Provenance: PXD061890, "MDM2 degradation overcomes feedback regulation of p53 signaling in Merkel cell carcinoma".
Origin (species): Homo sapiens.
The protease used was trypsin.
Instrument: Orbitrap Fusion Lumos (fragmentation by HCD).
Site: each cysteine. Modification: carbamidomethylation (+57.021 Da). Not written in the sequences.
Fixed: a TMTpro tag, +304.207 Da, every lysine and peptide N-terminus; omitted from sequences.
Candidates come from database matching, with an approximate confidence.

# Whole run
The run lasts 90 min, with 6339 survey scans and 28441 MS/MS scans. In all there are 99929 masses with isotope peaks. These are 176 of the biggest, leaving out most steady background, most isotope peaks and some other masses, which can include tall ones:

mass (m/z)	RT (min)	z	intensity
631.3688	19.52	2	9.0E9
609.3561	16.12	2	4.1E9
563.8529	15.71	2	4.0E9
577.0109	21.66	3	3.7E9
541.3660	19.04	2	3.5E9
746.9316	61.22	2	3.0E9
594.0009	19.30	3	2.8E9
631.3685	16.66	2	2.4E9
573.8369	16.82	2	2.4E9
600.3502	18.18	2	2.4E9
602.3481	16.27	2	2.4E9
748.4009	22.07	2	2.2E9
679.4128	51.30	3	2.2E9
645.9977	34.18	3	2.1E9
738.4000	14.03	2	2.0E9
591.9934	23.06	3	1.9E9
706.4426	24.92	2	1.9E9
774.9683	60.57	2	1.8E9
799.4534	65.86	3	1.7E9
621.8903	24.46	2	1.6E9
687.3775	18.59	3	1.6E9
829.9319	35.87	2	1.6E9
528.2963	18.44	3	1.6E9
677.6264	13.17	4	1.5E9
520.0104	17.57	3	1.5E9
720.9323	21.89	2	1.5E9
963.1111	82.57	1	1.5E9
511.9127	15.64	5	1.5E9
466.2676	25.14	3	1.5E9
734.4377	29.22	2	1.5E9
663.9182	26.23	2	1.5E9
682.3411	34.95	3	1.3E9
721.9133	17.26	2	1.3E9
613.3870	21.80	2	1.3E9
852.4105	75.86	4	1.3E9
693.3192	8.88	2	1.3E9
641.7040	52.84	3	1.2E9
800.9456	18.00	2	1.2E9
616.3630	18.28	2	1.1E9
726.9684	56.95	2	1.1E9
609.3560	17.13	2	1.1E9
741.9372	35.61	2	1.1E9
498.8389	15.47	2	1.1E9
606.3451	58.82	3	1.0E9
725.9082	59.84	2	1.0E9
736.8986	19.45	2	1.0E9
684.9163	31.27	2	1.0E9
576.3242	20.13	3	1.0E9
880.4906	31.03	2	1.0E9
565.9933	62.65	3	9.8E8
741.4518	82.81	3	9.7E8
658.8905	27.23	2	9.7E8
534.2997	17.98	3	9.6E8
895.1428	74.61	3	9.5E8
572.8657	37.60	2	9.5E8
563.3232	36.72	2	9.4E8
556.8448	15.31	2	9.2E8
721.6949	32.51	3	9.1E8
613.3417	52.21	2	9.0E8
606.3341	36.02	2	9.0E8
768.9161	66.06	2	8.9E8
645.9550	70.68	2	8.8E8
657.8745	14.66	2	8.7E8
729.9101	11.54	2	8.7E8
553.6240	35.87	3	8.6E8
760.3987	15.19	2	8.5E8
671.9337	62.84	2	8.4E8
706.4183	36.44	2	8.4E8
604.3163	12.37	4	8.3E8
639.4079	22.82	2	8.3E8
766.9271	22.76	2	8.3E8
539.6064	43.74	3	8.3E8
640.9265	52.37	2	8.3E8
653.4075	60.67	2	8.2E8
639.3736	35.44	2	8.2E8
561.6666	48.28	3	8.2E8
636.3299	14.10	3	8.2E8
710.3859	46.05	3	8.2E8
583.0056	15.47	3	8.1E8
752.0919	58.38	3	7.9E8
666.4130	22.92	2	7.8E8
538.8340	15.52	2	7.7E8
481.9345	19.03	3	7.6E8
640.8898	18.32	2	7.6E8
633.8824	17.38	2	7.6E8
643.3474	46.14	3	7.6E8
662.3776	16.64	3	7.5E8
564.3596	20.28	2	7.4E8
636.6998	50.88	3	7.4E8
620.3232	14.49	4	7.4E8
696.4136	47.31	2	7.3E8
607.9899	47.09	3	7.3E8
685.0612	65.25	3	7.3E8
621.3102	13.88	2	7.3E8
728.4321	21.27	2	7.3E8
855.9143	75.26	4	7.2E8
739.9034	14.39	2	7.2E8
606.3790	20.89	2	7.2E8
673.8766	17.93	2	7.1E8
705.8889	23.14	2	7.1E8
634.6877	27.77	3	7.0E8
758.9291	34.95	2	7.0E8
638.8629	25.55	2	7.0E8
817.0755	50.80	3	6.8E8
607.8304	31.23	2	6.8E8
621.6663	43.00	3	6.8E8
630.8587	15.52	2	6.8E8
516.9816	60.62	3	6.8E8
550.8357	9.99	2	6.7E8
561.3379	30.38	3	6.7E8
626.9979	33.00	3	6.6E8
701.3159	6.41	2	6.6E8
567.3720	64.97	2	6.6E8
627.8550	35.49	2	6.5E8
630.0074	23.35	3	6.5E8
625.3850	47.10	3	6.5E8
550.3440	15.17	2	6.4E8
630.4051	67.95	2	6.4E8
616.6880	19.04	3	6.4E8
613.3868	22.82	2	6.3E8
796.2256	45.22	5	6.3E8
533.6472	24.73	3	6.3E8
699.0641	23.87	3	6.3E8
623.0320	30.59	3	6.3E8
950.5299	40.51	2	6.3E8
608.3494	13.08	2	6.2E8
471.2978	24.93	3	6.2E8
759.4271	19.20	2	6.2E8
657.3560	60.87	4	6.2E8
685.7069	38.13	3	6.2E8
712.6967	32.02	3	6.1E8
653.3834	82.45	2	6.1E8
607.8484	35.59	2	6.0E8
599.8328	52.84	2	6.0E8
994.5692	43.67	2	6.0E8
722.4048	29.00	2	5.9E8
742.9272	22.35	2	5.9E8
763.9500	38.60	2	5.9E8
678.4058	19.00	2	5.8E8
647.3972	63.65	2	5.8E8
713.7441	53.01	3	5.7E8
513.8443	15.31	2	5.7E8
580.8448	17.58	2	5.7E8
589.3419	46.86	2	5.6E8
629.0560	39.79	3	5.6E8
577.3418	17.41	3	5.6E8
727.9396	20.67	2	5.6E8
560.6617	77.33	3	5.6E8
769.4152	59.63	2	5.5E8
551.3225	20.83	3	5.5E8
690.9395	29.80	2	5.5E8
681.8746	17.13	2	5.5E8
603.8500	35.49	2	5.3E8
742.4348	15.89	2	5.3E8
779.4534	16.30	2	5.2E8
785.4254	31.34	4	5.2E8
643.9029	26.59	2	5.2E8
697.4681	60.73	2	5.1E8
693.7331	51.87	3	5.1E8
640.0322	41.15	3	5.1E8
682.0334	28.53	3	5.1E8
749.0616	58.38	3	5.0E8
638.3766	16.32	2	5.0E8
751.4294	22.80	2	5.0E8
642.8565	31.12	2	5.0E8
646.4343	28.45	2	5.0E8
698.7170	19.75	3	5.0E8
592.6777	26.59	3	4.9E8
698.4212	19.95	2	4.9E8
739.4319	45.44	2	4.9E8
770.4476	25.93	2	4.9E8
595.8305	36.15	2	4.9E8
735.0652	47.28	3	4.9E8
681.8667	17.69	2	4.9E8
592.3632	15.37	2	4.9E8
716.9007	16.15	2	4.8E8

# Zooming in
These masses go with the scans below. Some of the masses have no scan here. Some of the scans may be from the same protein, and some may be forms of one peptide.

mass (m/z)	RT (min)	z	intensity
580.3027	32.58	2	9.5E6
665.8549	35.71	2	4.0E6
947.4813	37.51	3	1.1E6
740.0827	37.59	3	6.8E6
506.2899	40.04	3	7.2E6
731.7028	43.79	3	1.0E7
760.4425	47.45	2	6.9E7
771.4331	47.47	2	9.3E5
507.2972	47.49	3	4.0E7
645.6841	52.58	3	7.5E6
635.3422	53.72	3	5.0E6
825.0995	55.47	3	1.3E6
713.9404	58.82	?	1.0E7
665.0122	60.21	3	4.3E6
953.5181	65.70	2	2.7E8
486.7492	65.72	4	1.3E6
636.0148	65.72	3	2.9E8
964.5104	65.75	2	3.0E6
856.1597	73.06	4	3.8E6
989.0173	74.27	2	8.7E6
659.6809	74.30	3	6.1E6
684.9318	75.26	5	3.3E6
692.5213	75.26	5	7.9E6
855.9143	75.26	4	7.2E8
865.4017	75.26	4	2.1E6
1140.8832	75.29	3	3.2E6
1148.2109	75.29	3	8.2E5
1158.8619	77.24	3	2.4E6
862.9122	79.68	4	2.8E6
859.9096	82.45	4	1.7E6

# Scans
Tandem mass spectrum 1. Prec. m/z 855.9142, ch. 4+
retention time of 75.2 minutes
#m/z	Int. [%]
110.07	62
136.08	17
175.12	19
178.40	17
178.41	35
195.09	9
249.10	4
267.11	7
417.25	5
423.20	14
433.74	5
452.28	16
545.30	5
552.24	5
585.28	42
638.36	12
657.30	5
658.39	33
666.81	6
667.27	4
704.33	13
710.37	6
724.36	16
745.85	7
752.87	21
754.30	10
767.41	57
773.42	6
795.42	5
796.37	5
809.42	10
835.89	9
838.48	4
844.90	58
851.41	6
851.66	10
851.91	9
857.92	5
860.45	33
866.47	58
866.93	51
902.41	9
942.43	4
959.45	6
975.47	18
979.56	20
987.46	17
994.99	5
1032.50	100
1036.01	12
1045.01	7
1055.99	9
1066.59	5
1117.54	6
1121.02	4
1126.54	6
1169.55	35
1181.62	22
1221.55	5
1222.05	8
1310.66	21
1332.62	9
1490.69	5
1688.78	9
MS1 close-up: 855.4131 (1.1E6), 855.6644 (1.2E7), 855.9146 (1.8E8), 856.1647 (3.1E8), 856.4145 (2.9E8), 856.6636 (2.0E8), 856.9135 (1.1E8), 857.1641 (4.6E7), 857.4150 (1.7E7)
Sequences that fit:
* FWEVISDEHGIDPTGTYHGDSDLQLER (confidence 99%)
Peak annotations: 175.12 y1 +R; 417.25 y3 +LE; 545.30 y4 +Q; 658.39 y5 +L; 773.42 y6 +D; 860.45 y7 +S; 975.47 y8 +D; 1032.50 y9 +G; 1169.55 y10 +H; 585.28 y10^2+; 1332.62 y11 +Y; 666.81 y11^2+; 1490.69 y13 +GT; 745.85 y13^2+; 796.37 y14^2+ +T; 1688.78 y15 +P; 844.90 y15^2+; 902.41 y16^2+ +D; 987.46 y18^2+ +GI; 1055.99 y19^2+ +H; 704.33 y19^3+; 1221.55 y22^2+ +SDE; 452.28 b1 +F; 638.36 b2 +W; 767.41 b3 +E; 866.47 b4 +V; 979.56 b5 +I; 1066.59 b6 +S; 1181.62 b7 +D; 1310.66 b8 +E; 724.36 b9^2+ +H; 752.87 b10^2+ +G; 809.42 b11^2+ +I; 866.93 b12^2+ +D; 1045.01 b16^2+; 1126.54 b17^2+ +Y; 959.45 b23^3+; 835.89 y15-18^2+; 857.92 b12-18^2+; 1036.01 b16-18^2+; 1117.54 b17-18^2+; 838.48 a4; 851.41 precursor-18^4+; 851.66 precursor-17^4+; 195.09 HG internal; 249.10 EH-18 internal; 267.11 EH internal; 423.20 HGID internal; 657.30 PTGTYH internal; 110.07 imm H; 136.08 imm Y; 851.91 precursor-17^4+ isotope; 1222.05 y22^2+ isotope

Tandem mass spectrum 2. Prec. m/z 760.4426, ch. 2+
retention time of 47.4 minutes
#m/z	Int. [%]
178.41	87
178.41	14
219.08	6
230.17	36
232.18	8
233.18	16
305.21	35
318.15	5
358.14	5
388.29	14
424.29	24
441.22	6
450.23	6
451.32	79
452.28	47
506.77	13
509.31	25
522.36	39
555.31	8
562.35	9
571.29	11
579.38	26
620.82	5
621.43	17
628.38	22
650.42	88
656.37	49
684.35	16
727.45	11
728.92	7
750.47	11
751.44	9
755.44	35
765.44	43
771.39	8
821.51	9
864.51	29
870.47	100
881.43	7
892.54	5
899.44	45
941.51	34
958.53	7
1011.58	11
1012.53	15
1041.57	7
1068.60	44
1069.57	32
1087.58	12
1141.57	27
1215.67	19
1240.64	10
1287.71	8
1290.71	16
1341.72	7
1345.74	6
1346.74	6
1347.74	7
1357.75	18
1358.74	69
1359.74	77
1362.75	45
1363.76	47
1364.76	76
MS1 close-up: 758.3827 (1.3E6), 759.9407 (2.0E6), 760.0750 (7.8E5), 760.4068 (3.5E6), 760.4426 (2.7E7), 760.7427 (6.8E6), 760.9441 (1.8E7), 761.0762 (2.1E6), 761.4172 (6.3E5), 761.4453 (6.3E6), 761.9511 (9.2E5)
Sequences that fit:
* FGFVDAQK (confidence 99%)
Peak annotations: 451.32 y1 +K; 579.38 y2 +Q; 650.42 y3 +A; 765.44 y4 +D; 864.51 y5 +V; 1011.58 y6 +F; 1068.60 y7 +G; 452.28 b1 +F; 509.31 b2 +G; 656.37 b3 +F; 755.44 b4 +V; 870.47 b5 +D; 941.51 b6 +A; 1069.57 b7 +Q; 562.35 y2-17; 424.29 a1; 628.38 a3; 727.45 a4; 1041.57 a7; 751.44 precursor-18^2+; 305.21 cleaved tag
Likely interfering peptide: SYESQIEVM(+15.99)AAEVAK (3+, m/z 760.41): 522.36 y2; 555.31 b2; 621.43 y3; 684.35 b3; 750.47 y4; 771.39 b4; 821.51 y5; 892.54 y6; 899.44 b5; 1012.53 b6; 1141.57 b7; 1240.64 b8

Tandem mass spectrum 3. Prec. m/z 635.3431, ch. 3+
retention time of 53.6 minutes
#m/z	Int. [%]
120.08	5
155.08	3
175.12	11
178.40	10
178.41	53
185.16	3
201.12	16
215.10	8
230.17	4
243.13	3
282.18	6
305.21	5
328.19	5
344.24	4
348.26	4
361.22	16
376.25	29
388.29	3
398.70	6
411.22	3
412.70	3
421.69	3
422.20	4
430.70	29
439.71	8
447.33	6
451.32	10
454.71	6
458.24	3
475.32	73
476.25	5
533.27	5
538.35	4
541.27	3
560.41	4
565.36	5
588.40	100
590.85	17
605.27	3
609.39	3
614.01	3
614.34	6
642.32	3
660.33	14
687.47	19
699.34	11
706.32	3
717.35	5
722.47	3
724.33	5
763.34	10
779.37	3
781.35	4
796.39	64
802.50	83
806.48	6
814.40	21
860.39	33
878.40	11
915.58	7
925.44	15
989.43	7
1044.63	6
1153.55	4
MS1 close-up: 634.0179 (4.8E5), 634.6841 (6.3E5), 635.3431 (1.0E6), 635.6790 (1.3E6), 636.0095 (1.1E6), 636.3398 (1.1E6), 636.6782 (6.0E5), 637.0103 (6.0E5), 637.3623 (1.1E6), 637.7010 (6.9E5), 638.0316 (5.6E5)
Sequences that fit: not identified

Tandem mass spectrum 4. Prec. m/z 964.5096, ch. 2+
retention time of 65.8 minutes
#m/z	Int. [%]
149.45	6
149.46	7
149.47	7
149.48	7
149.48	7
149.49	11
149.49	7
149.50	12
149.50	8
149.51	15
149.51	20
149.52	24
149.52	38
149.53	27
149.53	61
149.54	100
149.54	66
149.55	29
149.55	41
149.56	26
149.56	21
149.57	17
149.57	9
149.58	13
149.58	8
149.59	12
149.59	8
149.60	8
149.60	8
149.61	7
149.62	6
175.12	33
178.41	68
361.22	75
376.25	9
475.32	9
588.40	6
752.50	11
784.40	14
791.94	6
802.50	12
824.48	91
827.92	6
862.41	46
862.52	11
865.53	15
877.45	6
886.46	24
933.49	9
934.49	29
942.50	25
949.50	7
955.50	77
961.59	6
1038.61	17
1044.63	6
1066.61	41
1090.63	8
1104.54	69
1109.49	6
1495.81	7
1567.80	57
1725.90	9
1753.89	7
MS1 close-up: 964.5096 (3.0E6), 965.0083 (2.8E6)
Sequences that fit:
* AVLVDLEPGTMDSVR with a sodium ion in place of a proton (+21.982 Da) (unlocalised) (confidence 90%)
Peak annotations: 175.12 y1 +R; 361.22 y3 +SV; 862.41 y8; 1104.54 y10 +LE; 376.25 b1 +A; 475.32 b2 +V; 588.40 b3 +L; 824.48 b5 +VD(+21.98); 1066.61 b7 +LE; 1567.80 b12; 1753.89 b14 +SV; 1038.61 a7; 1725.90 a14; 955.50 precursor-18^2+

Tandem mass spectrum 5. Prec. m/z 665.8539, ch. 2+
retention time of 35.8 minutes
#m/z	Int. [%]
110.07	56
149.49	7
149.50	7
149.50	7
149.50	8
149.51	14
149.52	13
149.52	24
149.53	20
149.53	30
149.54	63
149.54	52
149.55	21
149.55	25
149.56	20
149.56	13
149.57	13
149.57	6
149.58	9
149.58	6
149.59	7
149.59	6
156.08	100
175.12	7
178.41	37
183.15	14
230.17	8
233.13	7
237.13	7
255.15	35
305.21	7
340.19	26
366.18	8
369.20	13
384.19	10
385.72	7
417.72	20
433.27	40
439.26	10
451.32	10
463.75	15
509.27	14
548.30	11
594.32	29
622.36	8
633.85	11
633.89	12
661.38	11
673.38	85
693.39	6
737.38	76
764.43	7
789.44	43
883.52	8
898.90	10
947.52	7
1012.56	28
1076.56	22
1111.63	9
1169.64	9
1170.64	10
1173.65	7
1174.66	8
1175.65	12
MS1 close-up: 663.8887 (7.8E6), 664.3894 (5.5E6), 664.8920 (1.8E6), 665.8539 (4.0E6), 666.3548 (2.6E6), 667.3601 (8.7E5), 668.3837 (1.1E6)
Sequences that fit:
* GM(+15.99)LDPLEVH (confidence 99%)
Peak annotations: 156.08 y1 +H; 255.15 y2 +V; 384.19 y3 +E; 594.32 y5 +PL; 509.27 b2 +GM(+15.99); 622.36 b3 +L; 737.38 b4 +D; 947.52 b6 +PL; 1076.56 b7 +E; 237.13 y2-18; 366.18 y3-18; 673.38 b4-64; 883.52 b6-64; 1012.56 b7-64; 1111.63 b8-64; 633.85 precursor-64^2+; 340.19 PLE internal; 439.26 LDPL internal; 110.07 imm H; 305.21 cleaved tag

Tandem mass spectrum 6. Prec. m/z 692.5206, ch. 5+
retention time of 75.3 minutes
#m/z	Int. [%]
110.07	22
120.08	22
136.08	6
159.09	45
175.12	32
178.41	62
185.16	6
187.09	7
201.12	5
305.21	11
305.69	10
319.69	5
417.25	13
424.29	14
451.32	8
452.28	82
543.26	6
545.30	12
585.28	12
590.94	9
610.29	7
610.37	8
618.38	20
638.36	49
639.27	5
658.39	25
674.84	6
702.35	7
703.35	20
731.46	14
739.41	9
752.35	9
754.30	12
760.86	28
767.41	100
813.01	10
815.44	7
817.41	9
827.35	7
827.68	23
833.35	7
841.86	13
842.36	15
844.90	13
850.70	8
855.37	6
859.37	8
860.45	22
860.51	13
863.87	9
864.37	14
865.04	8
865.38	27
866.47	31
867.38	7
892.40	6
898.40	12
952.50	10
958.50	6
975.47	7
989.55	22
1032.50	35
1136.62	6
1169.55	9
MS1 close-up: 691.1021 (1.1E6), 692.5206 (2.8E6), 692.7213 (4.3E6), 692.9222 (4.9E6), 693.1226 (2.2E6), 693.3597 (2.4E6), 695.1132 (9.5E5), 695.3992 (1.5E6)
Compared with scan 1, the neutral mass is about 37.94 Da heavier. The peaks in common include scan 1's y4, y5, y7, y8, y9, y10, y10^2+ and y15^2+.
Sequences that fit:
* FWEVISDEHGIDPTGTYHGDSDLQLER with a calcium ion in place of two protons (+37.947 Da); the site is not settled (confidence 90%)
Peak annotations: 175.12 y1 +R; 417.25 y3 +LE; 545.30 y4 +Q; 658.39 y5 +L; 860.45 y7 +SD; 975.47 y8 +D; 1032.50 y9 +G; 1169.55 y10 +H; 585.28 y10^2+; 844.90 y15^2+; 827.35 y22^3+; 865.04 y23^3+ +I; 452.28 b1 +F; 638.36 b2 +W; 767.41 b3 +E; 866.47 b4 +V; 424.29 a1; 610.37 a2; 739.41 a3; 201.12 IS internal; 110.07 imm H; 120.08 imm F; 136.08 imm Y; 159.09 imm W; 305.21 cleaved tag

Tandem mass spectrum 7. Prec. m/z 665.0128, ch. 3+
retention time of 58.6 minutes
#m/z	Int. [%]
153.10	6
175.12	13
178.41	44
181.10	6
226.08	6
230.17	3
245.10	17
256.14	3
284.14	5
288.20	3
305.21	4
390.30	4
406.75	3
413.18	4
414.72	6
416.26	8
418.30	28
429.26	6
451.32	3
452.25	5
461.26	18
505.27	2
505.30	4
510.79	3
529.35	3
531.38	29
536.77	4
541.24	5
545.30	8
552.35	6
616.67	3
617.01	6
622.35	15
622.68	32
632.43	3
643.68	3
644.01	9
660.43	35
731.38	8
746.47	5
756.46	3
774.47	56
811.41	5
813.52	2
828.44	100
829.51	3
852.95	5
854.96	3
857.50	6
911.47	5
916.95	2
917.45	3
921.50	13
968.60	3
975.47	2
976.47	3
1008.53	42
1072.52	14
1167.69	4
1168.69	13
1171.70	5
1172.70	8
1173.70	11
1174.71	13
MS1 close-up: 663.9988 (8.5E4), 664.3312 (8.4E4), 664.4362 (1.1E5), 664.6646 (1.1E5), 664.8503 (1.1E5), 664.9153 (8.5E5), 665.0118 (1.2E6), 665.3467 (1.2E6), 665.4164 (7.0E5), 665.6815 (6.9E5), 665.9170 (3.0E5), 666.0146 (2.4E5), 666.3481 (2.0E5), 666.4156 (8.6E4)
Sequences that fit:
* LLENM(+15.99)PM(+15.99)PWEQIR (confidence 99%)
Peak annotations: 175.12 y1 +R; 288.20 y2 +I; 416.26 y3 +Q; 545.30 y4 +E; 731.38 y5 +W; 828.44 y6 +P; 414.72 y6^2+; 975.47 y7 +M(+15.99); 1072.52 y8 +P; 536.77 y8^2+; 418.30 b1 +L; 531.38 b2 +L; 660.43 b3 +E; 774.47 b4 +N; 921.50 b5 +M(+15.99); 811.41 y6-17; 911.47 y7-64; 1008.53 y8-64; 756.46 b4-18; 857.50 b5-64; 390.30 a1; 632.43 a3; 746.47 a4; 643.68 precursor-64^3+; 245.10 M(+15.99)P internal; 256.14 PW-28 internal; 284.14 PW internal; 413.18 PWE internal; 541.24 PWEQ internal; 305.21 cleaved tag; 976.47 y7 isotope

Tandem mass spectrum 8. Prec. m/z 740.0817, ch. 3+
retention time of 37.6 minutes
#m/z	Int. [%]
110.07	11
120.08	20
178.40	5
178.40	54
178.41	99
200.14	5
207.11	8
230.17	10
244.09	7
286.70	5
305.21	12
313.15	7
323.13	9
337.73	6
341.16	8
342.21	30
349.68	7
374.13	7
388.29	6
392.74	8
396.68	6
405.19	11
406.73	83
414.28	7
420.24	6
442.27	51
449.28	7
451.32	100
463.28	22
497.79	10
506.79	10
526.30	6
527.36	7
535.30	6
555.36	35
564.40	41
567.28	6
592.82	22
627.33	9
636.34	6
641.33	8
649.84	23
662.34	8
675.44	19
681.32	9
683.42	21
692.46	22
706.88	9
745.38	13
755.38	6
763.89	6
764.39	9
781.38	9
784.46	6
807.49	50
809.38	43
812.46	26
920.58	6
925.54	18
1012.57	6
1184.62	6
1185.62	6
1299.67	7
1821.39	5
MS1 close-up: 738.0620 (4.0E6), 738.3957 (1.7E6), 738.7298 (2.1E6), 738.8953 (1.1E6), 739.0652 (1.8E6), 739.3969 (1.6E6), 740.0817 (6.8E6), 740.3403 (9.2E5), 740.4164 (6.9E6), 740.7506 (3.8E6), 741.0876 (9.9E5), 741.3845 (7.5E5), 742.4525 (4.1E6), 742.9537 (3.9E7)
Sequences that fit:
* HIQELSGDNIDQIK (confidence 99%)
Peak annotations: 451.32 y1 +K; 564.40 y2 +I; 692.46 y3 +Q; 807.49 y4 +D; 920.58 y5 +I; 442.27 b1 +H; 555.36 b2 +I; 683.42 b3 +Q; 342.21 b3^2+; 812.46 b4 +E; 406.73 b4^2+; 925.54 b5 +L; 463.28 b5^2+; 1012.57 b6 +S; 506.79 b6^2+; 535.30 b7^2+ +G; 1184.62 b8 +D; 592.82 b8^2+; 649.84 b9^2+ +N; 763.89 b11^2+ +ID; 675.44 y3-17; 497.79 b6-18^2+; 526.30 b7-18^2+; 641.33 b9-17^2+; 755.38 b11-17^2+; 414.28 a1; 527.36 a2; 784.46 a4; 244.09 DQ internal; 374.13 SGDN internal; 110.07 imm H; 305.21 cleaved tag; 764.39 b11^2+ isotope; 1185.62 b8 isotope

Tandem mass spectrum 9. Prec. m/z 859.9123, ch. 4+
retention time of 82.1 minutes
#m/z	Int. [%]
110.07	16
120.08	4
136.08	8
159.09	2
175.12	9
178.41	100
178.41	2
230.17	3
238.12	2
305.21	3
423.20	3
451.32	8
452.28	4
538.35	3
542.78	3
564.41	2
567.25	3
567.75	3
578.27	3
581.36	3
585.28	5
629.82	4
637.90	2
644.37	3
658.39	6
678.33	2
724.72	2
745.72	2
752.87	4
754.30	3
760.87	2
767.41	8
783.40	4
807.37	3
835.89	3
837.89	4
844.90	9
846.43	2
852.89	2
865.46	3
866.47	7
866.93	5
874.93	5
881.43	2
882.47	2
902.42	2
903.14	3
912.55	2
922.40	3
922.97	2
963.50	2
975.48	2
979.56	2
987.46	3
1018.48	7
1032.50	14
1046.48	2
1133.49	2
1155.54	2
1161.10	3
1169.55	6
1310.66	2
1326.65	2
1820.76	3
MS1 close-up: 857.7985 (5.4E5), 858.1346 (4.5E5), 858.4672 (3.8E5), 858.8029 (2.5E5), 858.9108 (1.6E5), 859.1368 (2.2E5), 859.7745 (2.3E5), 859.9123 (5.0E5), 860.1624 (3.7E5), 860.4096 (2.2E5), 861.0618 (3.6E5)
Relative to scan 1, the neutral mass is about 15.99 Da heavier. Shared peaks include that scan's y5, y8, y9, y10, y10^2+, y15^2+, y16^2+ and y18^2+. Shifted by that mass, divided by the ion's charge: scan 1's b10^2+ to 760.87, b12^2+ to 874.93.
Sequences that fit:
* FWEVISDEH(+15.99)GIDPTGTYHGDSDLQLER (confidence 70%)
Peak annotations: 175.12 y1 +R; 658.39 y5; 975.48 y8 +DSD; 1032.50 y9 +G; 1169.55 y10 +H; 585.28 y10^2+; 844.90 y15^2+; 902.42 y16^2+ +D; 987.46 y18^2+ +GI; 452.28 b1 +F; 767.41 b3 +WE; 866.47 b4 +V; 979.56 b5 +I; 1310.66 b8 +SDE; 760.87 b10^2+ +H(+15.99)G; 874.93 b12^2+ +ID; 835.89 y15-18^2+; 110.07 imm H; 120.08 imm F; 136.08 imm Y; 159.09 imm W; 305.21 cleaved tag

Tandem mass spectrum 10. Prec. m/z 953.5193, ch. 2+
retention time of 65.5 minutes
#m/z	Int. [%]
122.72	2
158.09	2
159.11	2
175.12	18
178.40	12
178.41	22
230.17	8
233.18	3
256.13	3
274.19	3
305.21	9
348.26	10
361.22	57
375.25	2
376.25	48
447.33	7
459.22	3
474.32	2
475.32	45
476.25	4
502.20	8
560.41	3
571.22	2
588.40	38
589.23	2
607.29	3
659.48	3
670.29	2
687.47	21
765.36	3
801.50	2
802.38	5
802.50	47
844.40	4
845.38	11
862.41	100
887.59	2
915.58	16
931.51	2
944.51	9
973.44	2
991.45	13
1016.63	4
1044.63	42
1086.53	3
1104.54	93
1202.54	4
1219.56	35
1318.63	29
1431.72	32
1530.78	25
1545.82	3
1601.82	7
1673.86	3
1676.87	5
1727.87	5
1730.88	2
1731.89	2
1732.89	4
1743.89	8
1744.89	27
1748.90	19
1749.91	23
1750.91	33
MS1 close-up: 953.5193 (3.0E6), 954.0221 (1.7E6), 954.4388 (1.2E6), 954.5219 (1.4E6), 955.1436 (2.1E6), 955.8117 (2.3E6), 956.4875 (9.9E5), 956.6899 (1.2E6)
Compared with scan 4, the neutral mass is about 21.98 Da lighter. Recurring here: that scan's b1, b2, b3, y1, y3, y8 and y10. Shifted by that mass: scan 4's b5 to 802.50, b7 to 1044.63, b12 to 1545.82.
Sequences that fit:
* AVLVDLEPGTMDSVR (confidence 99%)
Peak annotations: 175.12 y1 +R; 274.19 y2 +V; 361.22 y3 +S; 476.25 y4 +D; 607.29 y5 +M; 765.36 y7 +GT; 862.41 y8 +P; 991.45 y9 +E; 1104.54 y10 +L; 1219.56 y11 +D; 1318.63 y12 +V; 1431.72 y13 +L; 1530.78 y14 +V; 376.25 b1 +A; 475.32 b2 +V; 588.40 b3 +L; 687.47 b4 +V; 802.50 b5 +D; 915.58 b6 +L; 1044.63 b7 +E; 1545.82 b12; 158.09 y1-17; 459.22 y4-17; 844.40 y8-18; 845.38 y8-17; 973.44 y9-18; 1086.53 y10-18; 1202.54 y11-17; 348.26 a1; 447.33 a2; 560.41 a3; 659.48 a4; 887.59 a6; 1016.63 a7; 944.51 precursor-18^2+; 256.13 PGT internal; 502.20 PGTMD internal; 589.23 PGTMDS internal; 305.21 cleaved tag

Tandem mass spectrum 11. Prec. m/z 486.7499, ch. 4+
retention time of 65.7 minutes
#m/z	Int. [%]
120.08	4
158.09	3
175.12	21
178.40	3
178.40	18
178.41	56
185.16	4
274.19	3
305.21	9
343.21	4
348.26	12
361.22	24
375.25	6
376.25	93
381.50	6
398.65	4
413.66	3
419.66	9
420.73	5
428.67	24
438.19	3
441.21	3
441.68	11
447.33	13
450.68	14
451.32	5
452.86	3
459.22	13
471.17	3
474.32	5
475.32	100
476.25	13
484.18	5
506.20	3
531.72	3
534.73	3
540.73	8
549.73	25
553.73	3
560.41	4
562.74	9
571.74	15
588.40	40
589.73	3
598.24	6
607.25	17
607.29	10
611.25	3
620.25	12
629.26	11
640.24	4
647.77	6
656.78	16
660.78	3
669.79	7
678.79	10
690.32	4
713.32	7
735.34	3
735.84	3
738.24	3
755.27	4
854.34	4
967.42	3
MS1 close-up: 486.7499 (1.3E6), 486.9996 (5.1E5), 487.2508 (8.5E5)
Relative to scan 10, this peptide measures about 37.95 Da heavier. Recurring here: scan 10's b1, b2, b3, y1, y2, y3, y4 and y5.
Sequences that fit:
* AVLVDLEPGTMDSVR + a calcium ion in place of two protons (+37.947 Da) (site open) (confidence 90%)
Peak annotations: 175.12 y1 +R; 274.19 y2 +V; 361.22 y3 +S; 476.25 y4 +D; 607.29 y5 +M; 571.74 y10^2+; 629.26 y11^2+ +D; 678.79 y12^2+ +V; 735.34 y13^2+ +L; 376.25 b1 +A; 475.32 b2 +V; 588.40 b3 +L; 158.09 y1-17; 343.21 y3-18; 459.22 y4-17; 690.32 y6-18; 506.20 y9-18^2+; 562.74 y10-18^2+; 620.25 y11-18^2+; 669.79 y12-18^2+; 348.26 a1; 447.33 a2; 560.41 a3; 305.21 cleaved tag; 735.84 y13^2+ isotope

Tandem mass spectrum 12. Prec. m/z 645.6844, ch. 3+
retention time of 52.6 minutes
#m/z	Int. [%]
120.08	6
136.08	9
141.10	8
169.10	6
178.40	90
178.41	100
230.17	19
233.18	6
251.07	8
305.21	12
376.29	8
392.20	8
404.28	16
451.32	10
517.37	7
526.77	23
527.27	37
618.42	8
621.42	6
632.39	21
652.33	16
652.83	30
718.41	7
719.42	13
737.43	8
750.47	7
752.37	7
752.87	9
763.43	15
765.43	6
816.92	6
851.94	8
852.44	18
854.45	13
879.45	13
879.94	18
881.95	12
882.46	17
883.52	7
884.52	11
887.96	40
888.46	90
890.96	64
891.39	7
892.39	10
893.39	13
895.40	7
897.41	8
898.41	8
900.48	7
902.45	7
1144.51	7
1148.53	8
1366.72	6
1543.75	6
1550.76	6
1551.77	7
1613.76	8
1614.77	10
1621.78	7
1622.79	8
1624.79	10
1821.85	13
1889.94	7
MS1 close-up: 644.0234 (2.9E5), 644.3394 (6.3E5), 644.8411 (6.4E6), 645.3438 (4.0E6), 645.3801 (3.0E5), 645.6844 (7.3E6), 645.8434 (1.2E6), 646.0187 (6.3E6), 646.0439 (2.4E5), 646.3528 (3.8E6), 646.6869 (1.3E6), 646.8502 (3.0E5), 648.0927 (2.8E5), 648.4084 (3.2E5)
Sequences that fit: none found

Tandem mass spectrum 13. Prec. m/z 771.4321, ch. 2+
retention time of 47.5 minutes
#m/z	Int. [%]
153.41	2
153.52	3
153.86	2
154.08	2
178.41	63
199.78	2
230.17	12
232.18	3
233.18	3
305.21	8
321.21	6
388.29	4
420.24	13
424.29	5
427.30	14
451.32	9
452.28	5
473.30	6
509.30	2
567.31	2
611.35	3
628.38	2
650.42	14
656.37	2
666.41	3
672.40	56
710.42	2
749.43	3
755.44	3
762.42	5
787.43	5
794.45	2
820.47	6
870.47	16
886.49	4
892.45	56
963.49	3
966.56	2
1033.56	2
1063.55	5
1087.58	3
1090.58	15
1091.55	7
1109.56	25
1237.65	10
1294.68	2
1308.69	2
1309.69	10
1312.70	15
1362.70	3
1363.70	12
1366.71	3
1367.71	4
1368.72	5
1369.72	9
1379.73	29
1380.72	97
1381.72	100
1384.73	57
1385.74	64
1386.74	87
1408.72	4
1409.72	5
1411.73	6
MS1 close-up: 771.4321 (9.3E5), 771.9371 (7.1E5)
Sequences that fit:
* FGFVDAQK with a sodium ion in place of a proton (+21.982 Da); the site is not settled (confidence 40%)
Peak annotations: 451.32 y1 +K; 650.42 y3 +AQ; 787.43 y4 +D(+21.98); 886.49 y5 +V; 1033.56 y6 +F; 1090.58 y7 +G; 452.28 b1 +F; 509.30 b2 +G; 656.37 b3 +F; 755.44 b4 +V; 892.45 b5 +D(+21.98); 963.49 b6 +A; 1091.55 b7 +Q; 424.29 a1; 628.38 a3; 1063.55 a7; 762.42 precursor-18^2+; 305.21 cleaved tag

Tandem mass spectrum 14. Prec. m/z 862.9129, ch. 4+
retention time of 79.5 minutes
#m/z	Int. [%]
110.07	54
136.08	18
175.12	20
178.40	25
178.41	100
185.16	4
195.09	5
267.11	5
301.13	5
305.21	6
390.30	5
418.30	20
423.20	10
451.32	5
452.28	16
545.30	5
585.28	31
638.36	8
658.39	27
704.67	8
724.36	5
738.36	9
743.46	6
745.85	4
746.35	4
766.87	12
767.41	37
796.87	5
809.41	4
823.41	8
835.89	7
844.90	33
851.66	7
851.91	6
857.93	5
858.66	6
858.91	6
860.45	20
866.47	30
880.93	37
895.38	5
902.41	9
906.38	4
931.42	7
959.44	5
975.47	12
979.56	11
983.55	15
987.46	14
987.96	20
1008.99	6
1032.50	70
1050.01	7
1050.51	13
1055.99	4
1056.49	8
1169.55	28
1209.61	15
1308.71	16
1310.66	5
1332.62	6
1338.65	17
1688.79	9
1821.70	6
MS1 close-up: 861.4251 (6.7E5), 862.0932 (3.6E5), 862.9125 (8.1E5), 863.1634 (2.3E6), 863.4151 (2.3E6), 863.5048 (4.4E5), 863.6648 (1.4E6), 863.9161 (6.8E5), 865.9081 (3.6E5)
Against scan 1, this peptide measures about 27.99 Da heavier. Recurring here: scan 1's y10^2+, y11, y13^2+, y15, y15^2+, y16^2+, y18^2+ and y19^2+. Shifted by that mass, divided by the ion's charge: scan 1's b7 to 1209.61, b8 to 1338.65, b9^2+ to 738.36, b10^2+ to 766.87, b11^2+ to 823.41.
Sequences that fit:
* FWEVIS(+27.99)DEHGIDPTGTYHGDSDLQLER (confidence 85%)
Peak annotations: 175.12 y1 +R; 545.30 y4 +QLE; 658.39 y5 +L; 860.45 y7 +SD; 975.47 y8 +D; 1032.50 y9 +G; 1169.55 y10 +H; 585.28 y10^2+; 1332.62 y11 +Y; 745.85 y13^2+ +GT; 1688.79 y15 +PT; 844.90 y15^2+; 902.41 y16^2+ +D; 987.46 y18^2+ +GI; 1055.99 y19^2+ +H; 452.28 b1 +F; 638.36 b2 +W; 767.41 b3 +E; 866.47 b4 +V; 979.56 b5 +I; 1209.61 b7 +S(+27.99)D; 1338.65 b8 +E; 738.36 b9^2+ +H; 766.87 b10^2+ +G; 823.41 b11^2+ +I; 880.93 b12^2+ +D; 835.89 y15-18^2+; 1050.01 b16-18^2+; 1310.66 a8; 858.66 precursor-17^4+; 195.09 HG internal; 267.11 EH internal; 301.13 YH internal; 423.20 HGID internal; 110.07 imm H; 136.08 imm Y; 305.21 cleaved tag; 746.35 y13^2+ isotope; 858.91 precursor-17^4+ isotope; 987.96 y18^2+ isotope; 1050.51 b16-18^2+ isotope; 1056.49 y19^2+ isotope

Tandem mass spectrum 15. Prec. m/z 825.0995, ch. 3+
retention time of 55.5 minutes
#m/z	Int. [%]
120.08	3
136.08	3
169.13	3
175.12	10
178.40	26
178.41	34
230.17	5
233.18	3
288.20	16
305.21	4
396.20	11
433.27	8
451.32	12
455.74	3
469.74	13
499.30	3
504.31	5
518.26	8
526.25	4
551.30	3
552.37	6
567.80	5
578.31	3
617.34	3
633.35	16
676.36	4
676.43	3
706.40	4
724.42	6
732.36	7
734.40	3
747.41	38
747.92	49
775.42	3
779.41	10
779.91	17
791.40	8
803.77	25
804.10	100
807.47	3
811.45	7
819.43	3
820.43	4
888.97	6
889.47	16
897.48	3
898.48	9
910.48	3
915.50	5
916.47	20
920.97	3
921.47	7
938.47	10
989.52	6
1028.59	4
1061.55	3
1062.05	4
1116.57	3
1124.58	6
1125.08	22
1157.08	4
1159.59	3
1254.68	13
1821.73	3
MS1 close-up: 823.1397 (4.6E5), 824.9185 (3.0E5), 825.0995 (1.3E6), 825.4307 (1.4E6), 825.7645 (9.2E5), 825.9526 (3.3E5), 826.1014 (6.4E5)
Sequences that fit:
* QAEPADM(+15.99)RPEIWIAQELR (confidence 99%)
Peak annotations: 175.12 y1 +R; 288.20 y2 +L; 915.50 y7; 1028.59 y8 +I; 1254.68 y10 +PE; 779.41 y12^2+ +M(+15.99)R; 920.97 y15^2+ +PAD; 433.27 b1 +Q; 504.31 b2 +A; 633.35 b3 +E; 916.47 b6 +PAD; 898.48 y7-17; 747.41 y12-64^2+; 888.97 y15-64^2+; 803.77 precursor-64^3+; 819.43 precursor-17^3+; 305.21 cleaved tag; 747.92 y12-64^2+ isotope; 779.91 y12^2+ isotope

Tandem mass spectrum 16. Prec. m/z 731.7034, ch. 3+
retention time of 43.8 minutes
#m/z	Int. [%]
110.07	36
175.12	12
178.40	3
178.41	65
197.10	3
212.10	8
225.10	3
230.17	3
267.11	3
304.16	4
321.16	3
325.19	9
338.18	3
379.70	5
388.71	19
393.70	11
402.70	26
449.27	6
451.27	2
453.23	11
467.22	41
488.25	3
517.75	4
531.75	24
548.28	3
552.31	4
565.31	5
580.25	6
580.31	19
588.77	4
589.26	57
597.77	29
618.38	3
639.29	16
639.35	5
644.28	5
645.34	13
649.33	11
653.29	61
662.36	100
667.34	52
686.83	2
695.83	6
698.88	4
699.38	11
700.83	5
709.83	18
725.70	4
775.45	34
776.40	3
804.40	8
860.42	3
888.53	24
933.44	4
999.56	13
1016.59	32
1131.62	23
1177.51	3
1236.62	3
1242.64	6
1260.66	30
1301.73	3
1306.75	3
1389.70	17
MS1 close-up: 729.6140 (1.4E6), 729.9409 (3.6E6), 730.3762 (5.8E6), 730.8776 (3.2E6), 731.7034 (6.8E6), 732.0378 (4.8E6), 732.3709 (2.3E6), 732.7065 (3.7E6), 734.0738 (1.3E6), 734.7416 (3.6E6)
Sequences that fit:
* SGMSHEEDQLIPNLYR (confidence 99%)
Peak annotations: 175.12 y1 +R; 338.18 y2 +Y; 451.27 y3 +L; 565.31 y4 +N; 662.36 y5 +P; 775.45 y6 +I; 888.53 y7 +L; 1016.59 y8 +Q; 1131.62 y9 +D; 1260.66 y10 +E; 1389.70 y11 +E; 449.27 b2 +SG; 580.31 b3 +M; 667.34 b4 +S; 804.40 b5 +H; 402.70 b5^2+; 933.44 b6 +E; 467.22 b6^2+; 531.75 b7^2+ +E; 1177.51 b8 +D; 589.26 b8^2+; 653.29 b9^2+ +Q; 709.83 b10^2+ +L; 321.16 y2-17; 548.28 y4-17; 645.34 y5-17; 999.56 y8-17; 1242.64 y10-18; 649.33 b4-18; 393.70 b5-18^2+; 580.25 b8-18^2+; 644.28 b9-18^2+; 700.83 b10-18^2+; 552.31 a3; 639.35 a4; 776.40 a5; 725.70 precursor-18^3+; 197.10 SH-28 internal; 212.10 PN internal; 225.10 SH internal; 267.11 HE internal; 325.19 IPN internal; 488.25 PNLY internal; 110.07 imm H

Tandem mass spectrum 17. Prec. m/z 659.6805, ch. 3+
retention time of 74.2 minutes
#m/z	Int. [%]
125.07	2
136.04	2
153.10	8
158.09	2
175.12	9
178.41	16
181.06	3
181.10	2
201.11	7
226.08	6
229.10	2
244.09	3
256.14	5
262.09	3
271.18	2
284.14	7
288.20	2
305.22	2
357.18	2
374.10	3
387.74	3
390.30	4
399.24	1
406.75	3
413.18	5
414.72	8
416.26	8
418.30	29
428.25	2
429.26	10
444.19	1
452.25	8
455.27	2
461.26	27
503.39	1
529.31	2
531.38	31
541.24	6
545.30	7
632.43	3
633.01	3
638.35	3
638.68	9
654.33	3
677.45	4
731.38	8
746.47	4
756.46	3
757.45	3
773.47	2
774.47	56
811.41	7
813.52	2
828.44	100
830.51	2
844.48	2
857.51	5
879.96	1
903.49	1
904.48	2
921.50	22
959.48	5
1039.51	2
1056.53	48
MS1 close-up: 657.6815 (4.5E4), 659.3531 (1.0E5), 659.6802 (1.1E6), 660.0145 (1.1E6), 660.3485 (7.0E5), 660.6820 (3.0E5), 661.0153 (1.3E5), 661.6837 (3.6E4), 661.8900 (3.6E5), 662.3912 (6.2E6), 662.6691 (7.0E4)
Compared with scan 7, this peptide measures about 16.00 Da lighter. Shared peaks include that scan's b5, y1, y2, y3, y4, y5, y6 and y6^2+. Shifted by that mass: scan 7's y7 to 959.48, y8 to 1056.53.
Sequences that fit:
* LLENM(+15.99)PMPWEQIR (confidence 99%)
Peak annotations: 175.12 y1 +R; 288.20 y2 +I; 416.26 y3 +Q; 545.30 y4 +E; 731.38 y5 +W; 828.44 y6 +P; 414.72 y6^2+; 959.48 y7 +M; 1056.53 y8 +P; 418.30 b1 +L; 531.38 b2 +L; 774.47 b4 +EN; 921.50 b5 +M(+15.99); 158.09 y1-17; 271.18 y2-17; 399.24 y3-17; 811.41 y6-17; 1039.51 y8-17; 756.46 b4-18; 757.45 b4-17; 857.51 b5-64; 903.49 b5-18; 904.48 b5-17; 390.30 a1; 503.39 a2; 632.43 a3; 746.47 a4; 638.35 precursor-64^3+; 201.11 PM-28 internal; 226.08 EN-18 internal; 229.10 PM internal; 244.09 EN internal; 256.14 PW-28 internal; 262.09 NM(+15.99) internal; 284.14 PW internal; 357.18 LEN internal; 413.18 PWE internal; 444.19 WEQ internal; 541.24 PWEQ internal; 654.33 PWEQI internal; 305.22 cleaved tag

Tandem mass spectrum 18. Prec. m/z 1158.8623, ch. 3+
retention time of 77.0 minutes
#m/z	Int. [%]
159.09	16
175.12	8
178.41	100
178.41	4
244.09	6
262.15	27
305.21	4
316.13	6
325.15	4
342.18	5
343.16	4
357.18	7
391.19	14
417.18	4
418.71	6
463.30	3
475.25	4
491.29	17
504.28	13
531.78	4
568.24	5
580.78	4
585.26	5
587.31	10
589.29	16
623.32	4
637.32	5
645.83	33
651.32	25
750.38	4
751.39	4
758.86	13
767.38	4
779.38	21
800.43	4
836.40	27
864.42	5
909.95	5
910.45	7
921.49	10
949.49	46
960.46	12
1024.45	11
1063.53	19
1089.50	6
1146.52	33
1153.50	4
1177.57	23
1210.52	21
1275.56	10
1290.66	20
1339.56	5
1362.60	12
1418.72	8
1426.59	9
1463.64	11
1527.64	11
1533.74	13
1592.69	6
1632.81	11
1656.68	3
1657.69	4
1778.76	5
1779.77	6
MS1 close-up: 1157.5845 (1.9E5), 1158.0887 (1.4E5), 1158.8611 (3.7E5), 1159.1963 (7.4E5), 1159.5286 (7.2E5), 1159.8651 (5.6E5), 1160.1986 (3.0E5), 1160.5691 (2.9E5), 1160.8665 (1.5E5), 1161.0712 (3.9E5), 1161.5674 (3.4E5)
Sequences that fit:
* WCQGINNLQDVWETSEGECNVM(+15.99)LESR (confidence 99%)
Peak annotations: 175.12 y1 +R; 262.15 y2 +S; 391.19 y3 +E; 504.28 y4 +L; 750.38 y6 +VM(+15.99); 864.42 y7 +N; 1024.45 y8 +C; 1153.50 y9 +E; 1210.52 y10 +G; 1339.56 y11 +E; 1426.59 y12 +S; 1527.64 y13 +T; 1656.68 y14 +E; 491.29 b1 +W; 651.32 b2 +C; 779.38 b3 +Q; 836.40 b4 +G; 949.49 b5 +I; 1063.53 b6 +N; 1177.57 b7 +N; 1290.66 b8 +L; 1418.72 b9 +Q; 1533.74 b10 +D; 1632.81 b11 +V; 587.31 y5-64; 800.43 y7-64; 960.46 y8-64; 1089.50 y9-64; 1146.52 y10-64; 1275.56 y11-64; 1362.60 y12-64; 1463.64 y13-64; 1592.69 y14-64; 1778.76 y15-64; 463.30 a1; 623.32 a2; 751.39 a3; 921.49 a5; 244.09 QD internal; 316.13 WE internal; 342.18 INN internal; 343.16 QDV internal; 357.18 LQD internal; 417.18 WET internal; 159.09 imm W; 305.21 cleaved tag; 1657.69 y14 isotope; 1779.77 y15-64 isotope

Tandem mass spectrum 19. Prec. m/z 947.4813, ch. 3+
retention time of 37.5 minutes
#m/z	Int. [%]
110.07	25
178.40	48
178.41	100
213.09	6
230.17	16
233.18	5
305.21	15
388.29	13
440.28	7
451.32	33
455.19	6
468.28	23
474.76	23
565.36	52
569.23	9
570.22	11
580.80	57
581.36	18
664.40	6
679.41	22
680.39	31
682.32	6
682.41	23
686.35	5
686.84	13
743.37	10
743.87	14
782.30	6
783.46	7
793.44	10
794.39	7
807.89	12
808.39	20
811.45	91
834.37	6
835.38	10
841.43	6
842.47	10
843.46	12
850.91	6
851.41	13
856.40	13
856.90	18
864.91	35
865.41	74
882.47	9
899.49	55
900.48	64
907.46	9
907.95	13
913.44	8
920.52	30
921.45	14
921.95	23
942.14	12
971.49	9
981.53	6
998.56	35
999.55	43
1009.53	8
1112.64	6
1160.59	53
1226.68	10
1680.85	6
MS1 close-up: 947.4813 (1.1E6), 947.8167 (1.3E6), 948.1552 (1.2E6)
Sequences that fit:
* YLTEHPDPNNENIVGYN(+0.98)NK (confidence 70%)
* YLTEHPDPNNEN(+0.98)IVGYNNK (confidence 20%)
Peak annotations (best match): 451.32 y1 +K; 565.36 y2 +N; 680.39 y3 +N(+0.98); 843.46 y4 +Y; 900.48 y5 +G; 999.55 y6 +V; 1112.64 y7 +I; 1226.68 y8 +N; 1680.85 y12; 468.28 b1 +Y; 581.36 b2 +L; 682.41 b3 +T; 811.45 b4 +E; 474.76 b5^2+ +H; 1160.59 b7 +PD; 580.80 b7^2+; 686.35 b9^2+ +PN; 743.37 b10^2+ +N; 807.89 b11^2+ +E; 864.91 b12^2+ +N; 921.45 b13^2+ +I; 664.40 b3-18; 793.44 b4-18; 856.40 b12-17^2+; 440.28 a1; 783.46 a4; 213.09 PD internal; 455.19 PNNE internal; 569.23 PNNEN internal; 682.32 PNNENI internal; 110.07 imm H; 305.21 cleaved tag; 743.87 b10^2+ isotope; 808.39 b11^2+ isotope; 856.90 b12-17^2+ isotope; 921.95 b13^2+ isotope

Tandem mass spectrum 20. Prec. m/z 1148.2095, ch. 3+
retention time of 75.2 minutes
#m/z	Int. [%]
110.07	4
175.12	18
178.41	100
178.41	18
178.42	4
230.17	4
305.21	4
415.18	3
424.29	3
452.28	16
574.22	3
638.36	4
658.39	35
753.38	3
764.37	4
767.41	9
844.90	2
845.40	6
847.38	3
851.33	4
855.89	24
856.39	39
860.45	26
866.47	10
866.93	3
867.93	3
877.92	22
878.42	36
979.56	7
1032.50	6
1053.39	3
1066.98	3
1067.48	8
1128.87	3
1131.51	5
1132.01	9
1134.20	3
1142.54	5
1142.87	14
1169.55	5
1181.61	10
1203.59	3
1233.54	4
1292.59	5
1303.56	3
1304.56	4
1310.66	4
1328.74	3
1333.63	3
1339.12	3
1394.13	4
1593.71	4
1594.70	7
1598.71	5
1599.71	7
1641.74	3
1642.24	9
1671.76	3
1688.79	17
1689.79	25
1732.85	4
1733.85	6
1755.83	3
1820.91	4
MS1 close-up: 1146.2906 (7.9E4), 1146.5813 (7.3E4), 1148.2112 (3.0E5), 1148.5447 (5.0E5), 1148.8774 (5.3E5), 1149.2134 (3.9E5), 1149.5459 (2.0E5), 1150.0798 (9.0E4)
Sequences that fit: unidentified

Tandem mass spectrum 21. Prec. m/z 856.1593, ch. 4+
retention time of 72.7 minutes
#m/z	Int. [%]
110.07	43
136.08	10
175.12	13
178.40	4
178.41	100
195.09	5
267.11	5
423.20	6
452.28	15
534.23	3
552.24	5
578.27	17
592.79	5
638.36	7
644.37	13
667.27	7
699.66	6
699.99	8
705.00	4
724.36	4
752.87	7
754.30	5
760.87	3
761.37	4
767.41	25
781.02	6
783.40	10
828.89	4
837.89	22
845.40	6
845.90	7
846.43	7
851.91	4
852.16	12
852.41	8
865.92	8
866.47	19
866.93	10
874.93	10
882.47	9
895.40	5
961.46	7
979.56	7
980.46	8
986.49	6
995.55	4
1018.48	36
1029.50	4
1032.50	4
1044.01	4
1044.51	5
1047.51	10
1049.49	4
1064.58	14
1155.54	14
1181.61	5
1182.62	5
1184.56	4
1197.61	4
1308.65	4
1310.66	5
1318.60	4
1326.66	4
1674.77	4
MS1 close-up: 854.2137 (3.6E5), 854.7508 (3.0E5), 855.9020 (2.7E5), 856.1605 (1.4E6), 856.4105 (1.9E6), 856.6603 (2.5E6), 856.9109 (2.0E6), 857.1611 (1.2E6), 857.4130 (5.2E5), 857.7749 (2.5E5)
Sequences that fit: unknown

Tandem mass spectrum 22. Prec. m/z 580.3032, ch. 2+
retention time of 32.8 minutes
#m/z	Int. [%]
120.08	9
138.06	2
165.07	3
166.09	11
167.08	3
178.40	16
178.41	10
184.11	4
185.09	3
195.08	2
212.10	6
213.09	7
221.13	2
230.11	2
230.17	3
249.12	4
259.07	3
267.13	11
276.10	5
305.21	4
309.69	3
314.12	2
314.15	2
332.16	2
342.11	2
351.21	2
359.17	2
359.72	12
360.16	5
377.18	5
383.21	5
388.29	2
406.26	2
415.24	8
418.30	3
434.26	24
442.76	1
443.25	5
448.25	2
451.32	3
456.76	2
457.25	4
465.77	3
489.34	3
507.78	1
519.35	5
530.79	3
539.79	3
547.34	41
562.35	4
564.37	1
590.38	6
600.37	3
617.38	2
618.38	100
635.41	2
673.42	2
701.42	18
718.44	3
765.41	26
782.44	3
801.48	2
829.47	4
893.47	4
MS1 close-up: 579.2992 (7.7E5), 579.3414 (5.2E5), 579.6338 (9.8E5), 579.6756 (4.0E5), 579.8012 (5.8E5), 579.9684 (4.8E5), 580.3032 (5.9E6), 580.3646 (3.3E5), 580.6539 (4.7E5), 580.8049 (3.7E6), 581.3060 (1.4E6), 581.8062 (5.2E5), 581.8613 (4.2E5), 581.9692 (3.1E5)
Sequences that fit: no confident match

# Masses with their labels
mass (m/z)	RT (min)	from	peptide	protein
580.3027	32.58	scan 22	unknown	-
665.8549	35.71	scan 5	GM(+15.99)LDPLEVH	PRPF8
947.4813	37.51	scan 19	YLTEHPDPNNENIVGYN(+0.98)NK (site uncertain)	PRPF8
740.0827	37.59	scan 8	HIQELSGDNIDQIK	Mgu
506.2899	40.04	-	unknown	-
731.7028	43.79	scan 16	SGMSHEEDQLIPNLYR	PRPF8
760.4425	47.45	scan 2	FGFVDAQK	PRPF8
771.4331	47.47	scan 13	FGFVDAQK plus a sodium ion in place of a proton (+21.982 Da), site not determined (only a guess)	PRPF8, if the peptide is right
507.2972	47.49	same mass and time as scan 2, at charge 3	FGFVDAQK	PRPF8
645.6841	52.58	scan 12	unknown	-
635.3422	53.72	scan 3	unknown	-
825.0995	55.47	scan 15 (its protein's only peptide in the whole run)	QAEPADM(+15.99)RPEIWIAQELR	BCL2L11 (rests on one peptide)
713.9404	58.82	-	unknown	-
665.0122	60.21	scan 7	LLENM(+15.99)PM(+15.99)PWEQIR	PRPF8
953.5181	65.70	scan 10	AVLVDLEPGTMDSVR	TUBB4B (or a close relative)
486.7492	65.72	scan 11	AVLVDLEPGTMDSVR and a calcium ion in place of two protons (+37.947 Da), position not fixed by the fragments	TUBB4B (or a close relative)
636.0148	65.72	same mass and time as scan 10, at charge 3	AVLVDLEPGTMDSVR	TUBB4B (or a close relative)
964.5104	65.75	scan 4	AVLVDLEPGTMDSVR plus a sodium ion in place of a proton (+21.982 Da), site not determined	TUBB4B (or a close relative)
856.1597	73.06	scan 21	unknown	-
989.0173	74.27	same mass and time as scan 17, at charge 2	LLENM(+15.99)PMPWEQIR	PRPF8
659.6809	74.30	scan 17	LLENM(+15.99)PMPWEQIR	PRPF8
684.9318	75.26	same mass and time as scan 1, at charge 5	FWEVISDEHGIDPTGTYHGDSDLQLER	TUBB4B (or a close relative)
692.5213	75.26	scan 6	FWEVISDEHGIDPTGTYHGDSDLQLER plus a calcium ion in place of two protons (+37.947 Da), site not determined	TUBB4B (or a close relative)
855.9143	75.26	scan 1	FWEVISDEHGIDPTGTYHGDSDLQLER	TUBB4B (or a close relative)
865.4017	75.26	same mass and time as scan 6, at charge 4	FWEVISDEHGIDPTGTYHGDSDLQLER with a calcium ion in place of two protons (+37.947 Da) (unlocalised)	TUBB4B (or a close relative)
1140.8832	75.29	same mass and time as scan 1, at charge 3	FWEVISDEHGIDPTGTYHGDSDLQLER	TUBB4B (or a close relative)
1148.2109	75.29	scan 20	unknown	-
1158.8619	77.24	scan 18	WCQGINNLQDVWETSEGECNVM(+15.99)LESR	PRPF8
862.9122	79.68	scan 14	FWEVIS(+27.99)DEHGIDPTGTYHGDSDLQLER	TUBB4B (or a close relative)
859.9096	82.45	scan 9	FWEVISDEH(+15.99)GIDPTGTYHGDSDLQLER (uncertain)	TUBB4B (or a close relative), if the peptide is right

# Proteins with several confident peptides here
- Scans 1, 4, 6, 10, 11 and 14: 2 peptides of Tubulin beta-4B chain (TUBB4B, P68371). These scans cover residues 20-46 and 63-77 of its 445 residues. Each could also come from a close relative. Scan 9 may belong here too.
- Scans 2, 5, 7, 16, 17, 18 and 19: 6 peptides of Pre-mRNA-processing-splicing factor 8 (PRPF8, Q6P2Q9). These scans cover residues 51-58, 102-114, 955-980, 1113-1131, 1355-1370 and 1867-1875 of its 2335 residues. Scan 13 may belong here too.